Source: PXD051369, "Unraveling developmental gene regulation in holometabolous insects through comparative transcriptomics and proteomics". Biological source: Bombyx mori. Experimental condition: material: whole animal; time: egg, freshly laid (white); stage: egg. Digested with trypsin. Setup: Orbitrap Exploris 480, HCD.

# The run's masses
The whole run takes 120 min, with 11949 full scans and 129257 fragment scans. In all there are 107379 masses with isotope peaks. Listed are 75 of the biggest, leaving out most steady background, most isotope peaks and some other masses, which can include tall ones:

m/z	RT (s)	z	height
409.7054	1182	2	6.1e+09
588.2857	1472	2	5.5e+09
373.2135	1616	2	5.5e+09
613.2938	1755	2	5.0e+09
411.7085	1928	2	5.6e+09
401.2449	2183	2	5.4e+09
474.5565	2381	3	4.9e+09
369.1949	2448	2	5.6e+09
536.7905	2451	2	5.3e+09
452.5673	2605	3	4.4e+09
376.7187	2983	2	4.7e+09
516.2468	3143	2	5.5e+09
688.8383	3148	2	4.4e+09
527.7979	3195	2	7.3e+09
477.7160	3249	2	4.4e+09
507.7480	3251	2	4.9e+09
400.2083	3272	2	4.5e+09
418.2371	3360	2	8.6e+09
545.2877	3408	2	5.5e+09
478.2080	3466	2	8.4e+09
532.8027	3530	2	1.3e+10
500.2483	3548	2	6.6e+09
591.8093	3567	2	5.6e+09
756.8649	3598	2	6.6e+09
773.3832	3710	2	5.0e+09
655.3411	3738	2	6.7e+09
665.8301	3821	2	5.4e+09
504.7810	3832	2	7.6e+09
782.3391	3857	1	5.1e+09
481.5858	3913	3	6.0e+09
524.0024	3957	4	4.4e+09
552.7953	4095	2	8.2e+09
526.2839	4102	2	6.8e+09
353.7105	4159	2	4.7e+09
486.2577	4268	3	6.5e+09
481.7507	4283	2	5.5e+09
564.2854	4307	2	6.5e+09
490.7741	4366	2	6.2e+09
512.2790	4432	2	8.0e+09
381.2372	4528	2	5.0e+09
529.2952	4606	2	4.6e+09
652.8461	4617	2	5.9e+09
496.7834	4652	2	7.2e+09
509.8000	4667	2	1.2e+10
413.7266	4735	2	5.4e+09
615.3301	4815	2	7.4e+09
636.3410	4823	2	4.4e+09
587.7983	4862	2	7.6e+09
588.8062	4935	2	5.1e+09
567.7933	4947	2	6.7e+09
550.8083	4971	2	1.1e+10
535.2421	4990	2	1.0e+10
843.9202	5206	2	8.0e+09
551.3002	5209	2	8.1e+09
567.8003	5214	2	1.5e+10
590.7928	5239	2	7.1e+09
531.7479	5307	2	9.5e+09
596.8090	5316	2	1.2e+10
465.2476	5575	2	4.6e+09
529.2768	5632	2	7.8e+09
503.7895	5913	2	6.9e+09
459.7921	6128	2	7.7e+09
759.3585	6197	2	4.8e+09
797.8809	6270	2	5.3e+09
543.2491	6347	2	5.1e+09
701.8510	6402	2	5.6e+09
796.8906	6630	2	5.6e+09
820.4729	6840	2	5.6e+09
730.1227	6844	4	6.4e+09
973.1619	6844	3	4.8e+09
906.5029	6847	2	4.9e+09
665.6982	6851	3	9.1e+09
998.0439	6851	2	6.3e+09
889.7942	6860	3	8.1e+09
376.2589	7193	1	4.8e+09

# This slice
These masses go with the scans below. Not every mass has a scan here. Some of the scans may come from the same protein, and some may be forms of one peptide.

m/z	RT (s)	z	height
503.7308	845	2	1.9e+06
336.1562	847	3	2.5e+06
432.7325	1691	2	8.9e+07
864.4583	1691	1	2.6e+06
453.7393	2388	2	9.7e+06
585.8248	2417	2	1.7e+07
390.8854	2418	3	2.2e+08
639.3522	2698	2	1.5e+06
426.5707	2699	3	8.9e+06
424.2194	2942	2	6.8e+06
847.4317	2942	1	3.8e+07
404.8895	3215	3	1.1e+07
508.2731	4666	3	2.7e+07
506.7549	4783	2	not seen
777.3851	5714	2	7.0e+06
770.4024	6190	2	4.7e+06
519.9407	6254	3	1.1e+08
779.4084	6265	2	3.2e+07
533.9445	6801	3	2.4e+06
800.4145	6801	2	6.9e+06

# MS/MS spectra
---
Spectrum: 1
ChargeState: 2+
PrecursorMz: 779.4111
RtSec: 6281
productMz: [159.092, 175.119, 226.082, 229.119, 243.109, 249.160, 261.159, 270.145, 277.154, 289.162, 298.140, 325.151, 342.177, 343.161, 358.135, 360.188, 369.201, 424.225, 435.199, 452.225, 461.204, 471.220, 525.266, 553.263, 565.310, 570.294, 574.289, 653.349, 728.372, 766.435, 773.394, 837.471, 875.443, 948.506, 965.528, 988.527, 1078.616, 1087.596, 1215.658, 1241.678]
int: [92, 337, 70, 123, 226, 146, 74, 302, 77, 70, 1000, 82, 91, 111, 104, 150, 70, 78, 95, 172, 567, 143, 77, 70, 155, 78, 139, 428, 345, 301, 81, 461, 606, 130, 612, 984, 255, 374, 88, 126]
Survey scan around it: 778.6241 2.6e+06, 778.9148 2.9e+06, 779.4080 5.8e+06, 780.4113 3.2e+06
Match: LDNQVLFYIYNR - secure, 99%
From: Hemolymph protein (Q05432)
Annotated peaks: 175.12 = y1+; 229.12 = b2+; 243.11 = int NQ; 249.16 = int YI-CO; 261.16 = int LF; 277.15 = int YI; 289.16 = y2+; 325.15 = b3-H2O+; 342.18 = int NQV; 343.16 = b3+; 358.14 = int DNQ; 424.23 = int LFY; 435.20 = y3-NH3+; 452.23 = y3+; 471.22 = b4+; 553.26 = b5-NH3+; 565.31 = y4+; 570.29 = b5+; 728.37 = y5+; 875.44 = y6+; 988.53 = y7+; 1087.60 = y8+; 1215.66 = y9+

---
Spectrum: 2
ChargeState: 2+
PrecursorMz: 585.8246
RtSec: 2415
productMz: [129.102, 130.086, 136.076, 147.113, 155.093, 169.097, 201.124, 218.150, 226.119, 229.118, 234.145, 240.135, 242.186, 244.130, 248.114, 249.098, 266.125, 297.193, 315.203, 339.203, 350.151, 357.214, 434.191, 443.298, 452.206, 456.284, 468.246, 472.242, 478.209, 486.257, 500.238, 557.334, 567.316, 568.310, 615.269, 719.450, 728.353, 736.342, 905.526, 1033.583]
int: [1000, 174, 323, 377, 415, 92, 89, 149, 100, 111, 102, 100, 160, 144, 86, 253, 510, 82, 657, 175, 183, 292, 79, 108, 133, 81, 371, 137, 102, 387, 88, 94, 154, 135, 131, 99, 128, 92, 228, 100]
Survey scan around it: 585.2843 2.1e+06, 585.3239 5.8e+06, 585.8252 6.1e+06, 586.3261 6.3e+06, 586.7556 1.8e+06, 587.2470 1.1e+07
Match: HQWYLKPAK - secure, 99%
From: Hemolymph protein (Q05432)
Annotated peaks: 129.10 = y1-H2O+; 130.09 = y1-NH3+; 136.08 = Imm-Y; 147.11 = y1+; 169.10 = int PA; 201.12 = y2-NH3+; 218.15 = y2+; 242.19 = int LK; 248.11 = b2-H2O+; 249.10 = b2-NH3+; 266.13 = b2+; 297.19 = y3-H2O+; 315.20 = y3+; 350.15 = int WY; 434.19 = b3-H2O+; 443.30 = y4+; 452.21 = b3+; 468.25 = b7-H2O++; 478.21 = int QWY; 615.27 = b4+; 719.45 = y6+; 728.35 = b5+; 905.53 = y7+; 1033.58 = y8+

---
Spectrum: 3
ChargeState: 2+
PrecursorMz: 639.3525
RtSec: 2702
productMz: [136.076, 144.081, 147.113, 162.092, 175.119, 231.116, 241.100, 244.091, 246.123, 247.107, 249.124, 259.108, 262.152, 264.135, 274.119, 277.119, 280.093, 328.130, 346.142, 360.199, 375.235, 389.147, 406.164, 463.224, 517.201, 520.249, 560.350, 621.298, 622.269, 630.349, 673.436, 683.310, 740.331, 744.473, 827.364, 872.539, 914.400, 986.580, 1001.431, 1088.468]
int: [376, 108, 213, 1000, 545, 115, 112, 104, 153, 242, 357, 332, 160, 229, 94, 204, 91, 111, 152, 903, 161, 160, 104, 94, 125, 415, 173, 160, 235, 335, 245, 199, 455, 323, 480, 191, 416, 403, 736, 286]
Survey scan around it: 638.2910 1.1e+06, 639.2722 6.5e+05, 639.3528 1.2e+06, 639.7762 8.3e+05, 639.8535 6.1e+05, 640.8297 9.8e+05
Match: QYNQALK[+57.0215]LSR - probable, 90%
From: Hemolymph protein (Q05432)
Annotated peaks: 136.08 = Imm-Y; 175.12 = y1+; 262.15 = y2+; 264.14 = a2+; 274.12 = b2-H2O+; 375.24 = y3+; 389.15 = b3-NH3+; 517.20 = b4-NH3+; 560.35 = y4+; 630.35 = p-H2O++; 673.44 = y5+; 744.47 = y6+; 872.54 = y7+; 986.58 = y8+

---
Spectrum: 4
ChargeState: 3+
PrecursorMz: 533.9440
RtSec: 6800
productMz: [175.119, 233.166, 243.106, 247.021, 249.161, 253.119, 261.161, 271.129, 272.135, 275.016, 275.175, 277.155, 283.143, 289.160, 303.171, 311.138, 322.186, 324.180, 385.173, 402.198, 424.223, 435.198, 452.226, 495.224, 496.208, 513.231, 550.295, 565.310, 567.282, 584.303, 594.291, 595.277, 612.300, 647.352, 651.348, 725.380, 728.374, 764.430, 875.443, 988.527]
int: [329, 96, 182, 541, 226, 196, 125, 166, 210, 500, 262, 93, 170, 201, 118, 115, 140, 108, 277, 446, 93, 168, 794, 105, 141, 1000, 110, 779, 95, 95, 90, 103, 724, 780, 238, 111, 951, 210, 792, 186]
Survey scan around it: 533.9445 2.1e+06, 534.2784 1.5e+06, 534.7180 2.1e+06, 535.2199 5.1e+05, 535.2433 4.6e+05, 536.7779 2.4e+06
Relative to scan 1, the neutral mass is about 42.00 Da heavier. The peaks in common include scan 1's y1+, y2+, y3+, y4+, y5+, y6+ and y7+. Shifted by that mass: that scan's b2+ to 271.13, b3+ to 385.17, b4+ to 513.23, b5+ to 612.30.
Match: [+42.0106]-LDNQVLFYIYNR - favoured, 65%
From: Hemolymph protein (Q05432), if the peptide is right
Annotated peaks: 175.12 = y1+; 233.17 = int LF-CO; 249.16 = int YI-CO; 253.12 = b2-H2O+; 261.16 = int LF; 271.13 = b2+; 272.14 = y2-NH3+; 277.16 = int YI; 283.14 = int FY-CO; 289.16 = y2+; 311.14 = int FY; 385.17 = b3+; 424.22 = int LFY; 435.20 = y3-NH3+; 452.23 = y3+; 495.22 = b4-H2O+; 496.21 = b4-NH3+; 513.23 = b4+; 565.31 = y4+; 584.30 = a5+; 594.29 = b5-H2O+; 595.28 = b5-NH3+; 612.30 = b5+; 725.38 = b6+; 728.37 = y5+; 875.44 = y6+; 988.53 = y7+

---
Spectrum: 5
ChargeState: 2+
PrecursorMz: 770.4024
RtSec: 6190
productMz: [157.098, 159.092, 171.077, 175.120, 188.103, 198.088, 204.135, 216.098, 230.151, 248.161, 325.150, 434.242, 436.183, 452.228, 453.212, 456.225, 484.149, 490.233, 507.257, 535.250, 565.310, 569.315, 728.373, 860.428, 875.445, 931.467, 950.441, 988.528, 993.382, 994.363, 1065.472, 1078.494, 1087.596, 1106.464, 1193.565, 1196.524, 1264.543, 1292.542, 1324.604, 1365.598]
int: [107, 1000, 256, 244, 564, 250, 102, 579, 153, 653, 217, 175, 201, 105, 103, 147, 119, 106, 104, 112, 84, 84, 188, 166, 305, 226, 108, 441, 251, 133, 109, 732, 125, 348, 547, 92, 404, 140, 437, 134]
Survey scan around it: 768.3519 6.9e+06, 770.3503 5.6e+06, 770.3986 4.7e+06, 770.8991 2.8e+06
Compared with scan 1, this peptide measures about 18.02 Da lighter. Shared peaks include scan 1's y1+, y3+, y4+, y5+, y6+, y7+ and y8+. Shifted by that mass: scan 1's b3+ to 325.15, b4+ to 453.21.
Match: LD[-18.0106]NQVLFYIYNR - probable, 85%
From: Hemolymph protein (Q05432)
Annotated peaks: 175.12 = y1+; 325.15 = b3+; 436.18 = b4-NH3+; 452.23 = y3+; 453.21 = b4+; 535.25 = b5-NH3+; 565.31 = y4+; 728.37 = y5+; 875.45 = y6+; 988.53 = y7+; 1087.60 = y8+

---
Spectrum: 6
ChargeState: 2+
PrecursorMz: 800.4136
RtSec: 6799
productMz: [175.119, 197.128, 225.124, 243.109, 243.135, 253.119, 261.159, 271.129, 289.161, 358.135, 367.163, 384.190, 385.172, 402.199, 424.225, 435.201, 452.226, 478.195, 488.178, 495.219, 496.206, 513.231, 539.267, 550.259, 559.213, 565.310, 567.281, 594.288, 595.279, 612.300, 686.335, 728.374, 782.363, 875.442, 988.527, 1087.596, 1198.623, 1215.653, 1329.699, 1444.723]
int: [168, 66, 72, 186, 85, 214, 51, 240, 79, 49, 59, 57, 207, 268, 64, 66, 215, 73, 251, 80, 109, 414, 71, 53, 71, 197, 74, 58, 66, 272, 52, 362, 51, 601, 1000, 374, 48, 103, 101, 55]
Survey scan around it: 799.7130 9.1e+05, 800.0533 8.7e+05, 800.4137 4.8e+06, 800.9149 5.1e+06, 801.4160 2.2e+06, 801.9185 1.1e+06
Relative to scan 1, the neutral mass is about 42.00 Da heavier. The peaks in common include that scan's y2+, y3+, y4+, y5+, y6+, y7+, y8+ and y9+. Moved by the same mass: scan 1's b2+ to 271.13, b3+ to 385.17, b4+ to 513.23, b5+ to 612.30.
Match: [+42.0106]-LDNQVLFYIYNR - favoured, 70%
From: Hemolymph protein (Q05432), if the peptide is right
Annotated peaks: 175.12 = y1+; 243.11 = int NQ; 243.14 = a2+; 253.12 = b2-H2O+; 261.16 = int LF; 271.13 = b2+; 289.16 = y2+; 358.14 = int DNQ; 367.16 = b3-H2O+; 385.17 = b3+; 424.23 = int LFY; 435.20 = y3-NH3+; 452.23 = y3+; 495.22 = b4-H2O+; 496.21 = b4-NH3+; 513.23 = b4+; 565.31 = y4+; 594.29 = b5-H2O+; 595.28 = b5-NH3+; 612.30 = b5+; 728.37 = y5+; 875.44 = y6+; 988.53 = y7+; 1087.60 = y8+; 1198.62 = y9-NH3+; 1215.65 = y9+; 1329.70 = y10+; 1444.72 = y11+

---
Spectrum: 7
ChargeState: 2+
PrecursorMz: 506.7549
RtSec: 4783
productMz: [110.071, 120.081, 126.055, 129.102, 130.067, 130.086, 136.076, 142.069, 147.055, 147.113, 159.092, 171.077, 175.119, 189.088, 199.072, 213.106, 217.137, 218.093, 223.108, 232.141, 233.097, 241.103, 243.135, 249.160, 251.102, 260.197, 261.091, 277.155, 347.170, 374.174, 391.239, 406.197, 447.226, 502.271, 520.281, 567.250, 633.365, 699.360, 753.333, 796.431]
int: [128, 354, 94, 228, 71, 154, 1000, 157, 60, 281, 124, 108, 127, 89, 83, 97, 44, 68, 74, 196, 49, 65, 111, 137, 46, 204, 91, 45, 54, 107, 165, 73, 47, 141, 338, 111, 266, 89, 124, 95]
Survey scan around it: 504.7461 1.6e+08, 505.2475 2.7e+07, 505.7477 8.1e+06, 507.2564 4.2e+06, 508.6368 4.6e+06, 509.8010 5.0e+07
Match: ESYIEMLK - secure, 99%
From: BCL2-associated athanogene 6 (A0A8R2C816)
Annotated peaks: 129.10 = y1-H2O+; 130.09 = y1-NH3+; 136.08 = Imm-Y; 147.11 = y1+; 189.09 = a2+; 199.07 = b2-H2O+; 223.11 = int SY-CO; 233.10 = int EM-CO; 243.14 = int IE; 249.16 = int YI-CO; 251.10 = int SY; 260.20 = y2+; 261.09 = int EM; 277.16 = int YI; 374.17 = int IEM; 391.24 = y3+; 406.20 = int YIE; 502.27 = y4-H2O+; 520.28 = y4+; 633.37 = y5+; 796.43 = y6+

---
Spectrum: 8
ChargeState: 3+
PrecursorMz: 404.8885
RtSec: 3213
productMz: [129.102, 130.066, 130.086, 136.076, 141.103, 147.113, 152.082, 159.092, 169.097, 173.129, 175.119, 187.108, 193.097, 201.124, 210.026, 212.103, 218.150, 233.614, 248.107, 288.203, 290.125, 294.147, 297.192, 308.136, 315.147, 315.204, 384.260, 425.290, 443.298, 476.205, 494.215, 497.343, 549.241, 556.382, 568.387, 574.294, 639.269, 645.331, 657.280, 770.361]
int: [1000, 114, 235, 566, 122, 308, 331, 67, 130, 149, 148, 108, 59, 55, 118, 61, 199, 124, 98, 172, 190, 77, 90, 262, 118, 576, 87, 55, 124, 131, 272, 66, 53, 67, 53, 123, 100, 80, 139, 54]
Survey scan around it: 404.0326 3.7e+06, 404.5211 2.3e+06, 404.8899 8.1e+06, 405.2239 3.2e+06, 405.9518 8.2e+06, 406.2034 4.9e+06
Against scan 2, the neutral mass is about 42.01 Da heavier. The peaks in common include that scan's y1+, y2+, y3+ and y4+. Shifted by that mass: that scan's b2+ to 308.14, b3+ to 494.22, b4+ to 657.28, b5+ to 770.36.
Match: [+42.0106]-HQWYLKPAK - probable, 90%
From: Hemolymph protein (Q05432)
Annotated peaks: 129.10 = y1-H2O+; 130.09 = y1-NH3+; 136.08 = Imm-Y; 141.10 = int PA-CO; 147.11 = y1+; 152.08 = a1+; 159.09 = Imm-W; 169.10 = int PA; 201.12 = y2-NH3+; 218.15 = y2+; 290.13 = b2-H2O+; 297.19 = y3-H2O+; 308.14 = b2+; 315.15 = int QW; 315.20 = y3+; 425.29 = y4-H2O+; 443.30 = y4+; 476.21 = b3-H2O+; 494.22 = b3+; 556.38 = y5+; 639.27 = b4-H2O+; 657.28 = b4+; 770.36 = b5+

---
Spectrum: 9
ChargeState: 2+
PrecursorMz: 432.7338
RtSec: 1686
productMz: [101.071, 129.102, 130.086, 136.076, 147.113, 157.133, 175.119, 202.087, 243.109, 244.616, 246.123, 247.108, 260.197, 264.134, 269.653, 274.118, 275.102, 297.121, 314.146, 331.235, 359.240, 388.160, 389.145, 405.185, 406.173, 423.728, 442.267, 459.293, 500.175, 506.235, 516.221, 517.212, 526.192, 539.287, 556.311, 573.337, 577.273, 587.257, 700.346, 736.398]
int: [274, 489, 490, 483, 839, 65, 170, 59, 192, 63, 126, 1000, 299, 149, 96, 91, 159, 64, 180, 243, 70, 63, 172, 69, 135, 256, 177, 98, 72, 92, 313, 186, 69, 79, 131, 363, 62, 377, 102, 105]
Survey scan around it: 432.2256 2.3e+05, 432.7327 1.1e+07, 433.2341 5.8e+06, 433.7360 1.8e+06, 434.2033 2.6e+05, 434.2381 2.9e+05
Compared with scan 3, the neutral mass is about 413.24 Da lighter. Shifted by that mass: scan 3's y4+ to 147.11 (y1+ here), y5+ to 260.20 (y2+ here), y6+ to 331.24 (y3+ here), y7+ to 459.29 (y4+ here), y8+ to 573.34 (y5+ here).
Match: QYNQALK - secure, 99%
From: Hemolymph protein (Q05432)
Annotated peaks: 101.07 = a1+; 129.10 = y1-H2O+; 130.09 = y1-NH3+; 136.08 = Imm-Y; 147.11 = y1+; 243.11 = int NQ; 260.20 = y2+; 264.13 = a2+; 274.12 = b2-H2O+; 275.10 = b2-NH3+; 314.15 = int NQA; 331.24 = y3+; 388.16 = b3-H2O+; 389.15 = b3-NH3+; 406.17 = b3+; 423.73 = p-H2O++; 442.27 = y4-NH3+; 459.29 = y4+; 516.22 = b4-H2O+; 556.31 = y5-NH3+; 573.34 = y5+; 587.26 = b5-H2O+; 700.35 = b6-H2O+; 736.40 = y6+

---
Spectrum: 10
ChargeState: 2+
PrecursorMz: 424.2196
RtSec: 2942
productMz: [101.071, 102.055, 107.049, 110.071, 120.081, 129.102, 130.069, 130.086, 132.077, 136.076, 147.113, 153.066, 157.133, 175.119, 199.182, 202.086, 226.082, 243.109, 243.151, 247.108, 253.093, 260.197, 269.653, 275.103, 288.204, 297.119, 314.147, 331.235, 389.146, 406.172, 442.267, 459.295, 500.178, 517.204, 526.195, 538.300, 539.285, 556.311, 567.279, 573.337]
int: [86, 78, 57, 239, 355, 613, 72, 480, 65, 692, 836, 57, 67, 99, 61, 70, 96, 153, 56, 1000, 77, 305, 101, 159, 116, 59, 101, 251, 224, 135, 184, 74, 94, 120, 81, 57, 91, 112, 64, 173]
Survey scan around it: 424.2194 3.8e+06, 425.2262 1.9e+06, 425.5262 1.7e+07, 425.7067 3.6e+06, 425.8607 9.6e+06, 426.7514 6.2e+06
Relative to scan 9, the neutral mass is about 17.03 Da lighter. The peaks in common include scan 9's y1+, y2+, y3+, y4+ and y5+. Moved by the same mass: scan 9's b3+ to 389.15.
Match: [-17.0265]-QYNQALK - secure, 99%
From: Hemolymph protein (Q05432)
Annotated peaks: 101.07 = Imm-Q; 129.10 = y1-H2O+; 130.09 = y1-NH3+; 136.08 = Imm-Y; 147.11 = y1+; 243.11 = int NQ; 247.11 = a2+; 260.20 = y2+; 275.10 = b2+; 314.15 = int NQA; 331.24 = y3+; 389.15 = b3+; 406.17 = int YNQ; 442.27 = y4-NH3+; 459.30 = y4+; 500.18 = b4-NH3+; 517.20 = b4+; 556.31 = y5-NH3+; 573.34 = y5+

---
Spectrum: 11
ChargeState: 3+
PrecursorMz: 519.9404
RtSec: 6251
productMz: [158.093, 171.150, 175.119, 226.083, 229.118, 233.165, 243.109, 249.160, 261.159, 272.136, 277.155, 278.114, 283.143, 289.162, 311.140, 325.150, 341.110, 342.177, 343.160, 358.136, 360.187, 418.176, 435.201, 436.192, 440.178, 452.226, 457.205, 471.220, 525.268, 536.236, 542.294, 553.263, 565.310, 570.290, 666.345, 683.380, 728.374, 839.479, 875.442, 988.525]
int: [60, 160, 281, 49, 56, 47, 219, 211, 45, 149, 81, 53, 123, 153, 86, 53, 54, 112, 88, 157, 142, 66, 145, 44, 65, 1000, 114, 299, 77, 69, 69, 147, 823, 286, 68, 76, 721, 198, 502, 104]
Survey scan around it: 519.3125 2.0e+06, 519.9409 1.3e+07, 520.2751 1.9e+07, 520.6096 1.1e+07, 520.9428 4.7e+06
Same neutral mass as scan 1, at another charge. Recurring here: scan 1's b5+, y1+, y2+, y3+, y4+, y5+, y6+ and y7+.
Match: LDNQVLFYIYNR - secure, 99%
From: Hemolymph protein (Q05432)
Annotated peaks: 158.09 = y1-NH3+; 175.12 = y1+; 229.12 = b2+; 233.17 = int LF-CO; 243.11 = int NQ; 249.16 = int YI-CO; 261.16 = int LF; 272.14 = y2-NH3+; 277.16 = int YI; 278.11 = int YN; 283.14 = int FY-CO; 289.16 = y2+; 311.14 = int FY; 325.15 = b3-H2O+; 342.18 = int NQV; 343.16 = b3+; 358.14 = int DNQ; 435.20 = y3-NH3+; 452.23 = y3+; 457.21 = int DNQV; 471.22 = b4+; 542.29 = a5+; 553.26 = b5-NH3+; 565.31 = y4+; 570.29 = b5+; 666.35 = b6-NH3+; 683.38 = b6+; 728.37 = y5+; 875.44 = y6+; 988.53 = y7+

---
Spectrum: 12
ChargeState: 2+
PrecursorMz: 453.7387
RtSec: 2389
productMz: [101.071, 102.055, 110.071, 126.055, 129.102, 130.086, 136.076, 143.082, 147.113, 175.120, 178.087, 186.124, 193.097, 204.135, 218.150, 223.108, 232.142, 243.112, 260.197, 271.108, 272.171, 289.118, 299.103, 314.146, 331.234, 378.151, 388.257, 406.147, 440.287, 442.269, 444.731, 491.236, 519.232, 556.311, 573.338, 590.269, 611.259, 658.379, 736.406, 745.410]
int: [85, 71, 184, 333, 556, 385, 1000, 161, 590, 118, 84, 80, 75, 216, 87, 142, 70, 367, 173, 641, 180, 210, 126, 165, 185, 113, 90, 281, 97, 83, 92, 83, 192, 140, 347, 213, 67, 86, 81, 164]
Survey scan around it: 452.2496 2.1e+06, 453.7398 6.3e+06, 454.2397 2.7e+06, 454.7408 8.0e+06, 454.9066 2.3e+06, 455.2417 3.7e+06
Relative to scan 9, the neutral mass is about 42.01 Da heavier. The peaks in common include scan 9's y1+, y2+, y3+, y5+ and y6+.
Match: [+42.0106]-QYNQALK - probable, 90%
From: Hemolymph protein (Q05432)
Annotated peaks: 101.07 = Imm-Q; 129.10 = y1-H2O+; 130.09 = y1-NH3+; 136.08 = Imm-Y; 143.08 = a1+; 147.11 = y1+; 260.20 = y2+; 314.15 = int NQA; 331.23 = y3+; 442.27 = y4-NH3+; 444.73 = p-H2O++; 556.31 = y5-NH3+; 573.34 = y5+; 736.41 = y6+

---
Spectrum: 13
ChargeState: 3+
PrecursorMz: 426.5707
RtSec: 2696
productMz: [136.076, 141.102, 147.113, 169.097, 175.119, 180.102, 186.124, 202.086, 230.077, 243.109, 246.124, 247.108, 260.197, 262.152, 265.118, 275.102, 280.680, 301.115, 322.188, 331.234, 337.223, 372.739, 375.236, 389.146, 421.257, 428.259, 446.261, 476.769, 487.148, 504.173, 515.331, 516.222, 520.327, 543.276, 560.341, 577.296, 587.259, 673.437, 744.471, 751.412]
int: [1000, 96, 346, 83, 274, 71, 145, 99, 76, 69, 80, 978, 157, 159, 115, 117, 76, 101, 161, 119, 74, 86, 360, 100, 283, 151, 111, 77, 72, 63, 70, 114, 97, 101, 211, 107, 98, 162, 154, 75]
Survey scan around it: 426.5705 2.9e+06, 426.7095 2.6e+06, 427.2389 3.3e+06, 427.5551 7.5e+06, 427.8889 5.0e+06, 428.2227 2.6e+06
The same neutral mass as scan 3, in a different charge state and at about the same time. Shared peaks include that scan's y1+, y2+, y3+, y5+ and y6+.
Match: QYNQALK[+57.0215]LSR - probable, 90%
From: Hemolymph protein (Q05432)
Annotated peaks: 136.08 = Imm-Y; 175.12 = y1+; 243.11 = int NQ; 262.15 = y2+; 275.10 = b2-NH3+; 280.68 = y4++; 337.22 = y5++; 372.74 = y6++; 375.24 = y3+; 389.15 = b3-NH3+; 428.26 = y7-NH3++; 516.22 = b4-H2O+; 587.26 = b5-H2O+; 673.44 = y5+; 744.47 = y6+

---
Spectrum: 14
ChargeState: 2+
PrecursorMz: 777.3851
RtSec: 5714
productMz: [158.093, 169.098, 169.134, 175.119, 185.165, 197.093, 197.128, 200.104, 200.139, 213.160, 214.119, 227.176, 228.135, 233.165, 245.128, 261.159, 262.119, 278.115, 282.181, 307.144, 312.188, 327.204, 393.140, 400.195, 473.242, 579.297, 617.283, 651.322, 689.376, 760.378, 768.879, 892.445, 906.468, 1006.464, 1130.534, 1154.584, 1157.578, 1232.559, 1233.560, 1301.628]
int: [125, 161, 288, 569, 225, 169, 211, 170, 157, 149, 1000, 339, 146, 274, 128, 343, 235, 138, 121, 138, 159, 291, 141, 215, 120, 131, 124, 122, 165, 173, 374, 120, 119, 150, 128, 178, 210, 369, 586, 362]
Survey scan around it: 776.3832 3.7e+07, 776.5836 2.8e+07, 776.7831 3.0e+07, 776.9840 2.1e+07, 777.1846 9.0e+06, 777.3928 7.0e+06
Match: RQDLSEFENFLR - uncertain, 60%
From: BCL2-associated athanogene 6 (A0A8R2C816), if the peptide is right
Annotated peaks: 158.09 = y1-NH3+; 175.12 = y1+; 400.20 = b3+; 768.88 = p-NH3++; 1154.58 = y9+
Likely also present: VNIVFNYDMPEDSDTYLHR, 3+, precursor 776.69. Ions: 214.12 = b2+; 327.20 = b3+; 689.38 = y5+; 1006.46 = y8+; 1232.56 = y10+

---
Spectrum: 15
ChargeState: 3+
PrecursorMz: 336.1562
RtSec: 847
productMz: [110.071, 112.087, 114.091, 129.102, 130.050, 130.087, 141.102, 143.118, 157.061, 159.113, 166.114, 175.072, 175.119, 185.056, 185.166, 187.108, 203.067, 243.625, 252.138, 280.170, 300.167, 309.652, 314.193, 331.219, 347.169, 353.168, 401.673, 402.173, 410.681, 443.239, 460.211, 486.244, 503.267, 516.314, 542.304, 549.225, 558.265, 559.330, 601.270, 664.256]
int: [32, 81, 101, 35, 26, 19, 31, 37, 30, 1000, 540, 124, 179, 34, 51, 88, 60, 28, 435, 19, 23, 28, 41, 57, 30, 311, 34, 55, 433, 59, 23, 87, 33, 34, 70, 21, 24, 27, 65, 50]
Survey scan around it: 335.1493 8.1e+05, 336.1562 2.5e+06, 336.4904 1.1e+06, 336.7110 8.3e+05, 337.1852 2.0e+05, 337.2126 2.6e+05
Match: SVDSDGDRR - secure, 99%
From: Hemolymph protein (Q05432)
Annotated peaks: 112.09 = Imm-R-NH3; 159.11 = a2+; 166.11 = y2++; 175.07 = int DS-CO; 175.12 = y1+; 185.06 = int DS-H2O; 187.11 = b2+; 203.07 = int DS; 243.63 = y4-NH3++; 252.14 = y4++; 309.65 = y5++; 314.19 = y2-NH3+; 331.22 = y2+; 353.17 = y6++; 401.67 = y7-H2O++; 410.68 = y7++; 460.21 = y8++; 486.24 = y4-NH3+; 503.27 = y4+; 601.27 = y5-NH3+

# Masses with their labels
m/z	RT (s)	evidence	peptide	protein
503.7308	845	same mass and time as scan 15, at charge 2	SVDSDGDRR	Hemolymph protein (Q05432)
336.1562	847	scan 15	SVDSDGDRR	Hemolymph protein (Q05432)
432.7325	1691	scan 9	QYNQALK	Hemolymph protein (Q05432)
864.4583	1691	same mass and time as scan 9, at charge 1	QYNQALK	Hemolymph protein (Q05432)
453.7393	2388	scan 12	[+42.0106]-QYNQALK	Hemolymph protein (Q05432)
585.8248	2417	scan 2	HQWYLKPAK	Hemolymph protein (Q05432)
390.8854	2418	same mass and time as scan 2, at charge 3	HQWYLKPAK	Hemolymph protein (Q05432)
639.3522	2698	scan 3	QYNQALK[+57.0215]LSR	Hemolymph protein (Q05432)
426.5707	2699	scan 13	QYNQALK[+57.0215]LSR	Hemolymph protein (Q05432)
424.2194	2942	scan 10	[-17.0265]-QYNQALK	Hemolymph protein (Q05432)
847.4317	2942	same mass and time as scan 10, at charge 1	[-17.0265]-QYNQALK	Hemolymph protein (Q05432)
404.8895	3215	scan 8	[+42.0106]-HQWYLKPAK	Hemolymph protein (Q05432)
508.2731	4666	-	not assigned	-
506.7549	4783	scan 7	ESYIEMLK	BCL2-associated athanogene 6 (A0A8R2C816)
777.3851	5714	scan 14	RQDLSEFENFLR (uncertain)	BCL2-associated athanogene 6 (A0A8R2C816), if the peptide is right
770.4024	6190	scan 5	LD[-18.0106]NQVLFYIYNR	Hemolymph protein (Q05432)
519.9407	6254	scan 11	LDNQVLFYIYNR	Hemolymph protein (Q05432)
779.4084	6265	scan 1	LDNQVLFYIYNR	Hemolymph protein (Q05432)
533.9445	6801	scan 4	[+42.0106]-LDNQVLFYIYNR (uncertain)	Hemolymph protein (Q05432), if the peptide is right
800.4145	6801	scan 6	[+42.0106]-LDNQVLFYIYNR (uncertain)	Hemolymph protein (Q05432), if the peptide is right

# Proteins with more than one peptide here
- Scans 1, 2, 3, 5, 8, 9, 10, 11, 12, 13 and 15: 5 peptides of Hemolymph protein (Q05432). These scans cover residues 200-239 of its 262 residues. Scans 4 and 6 may belong here too.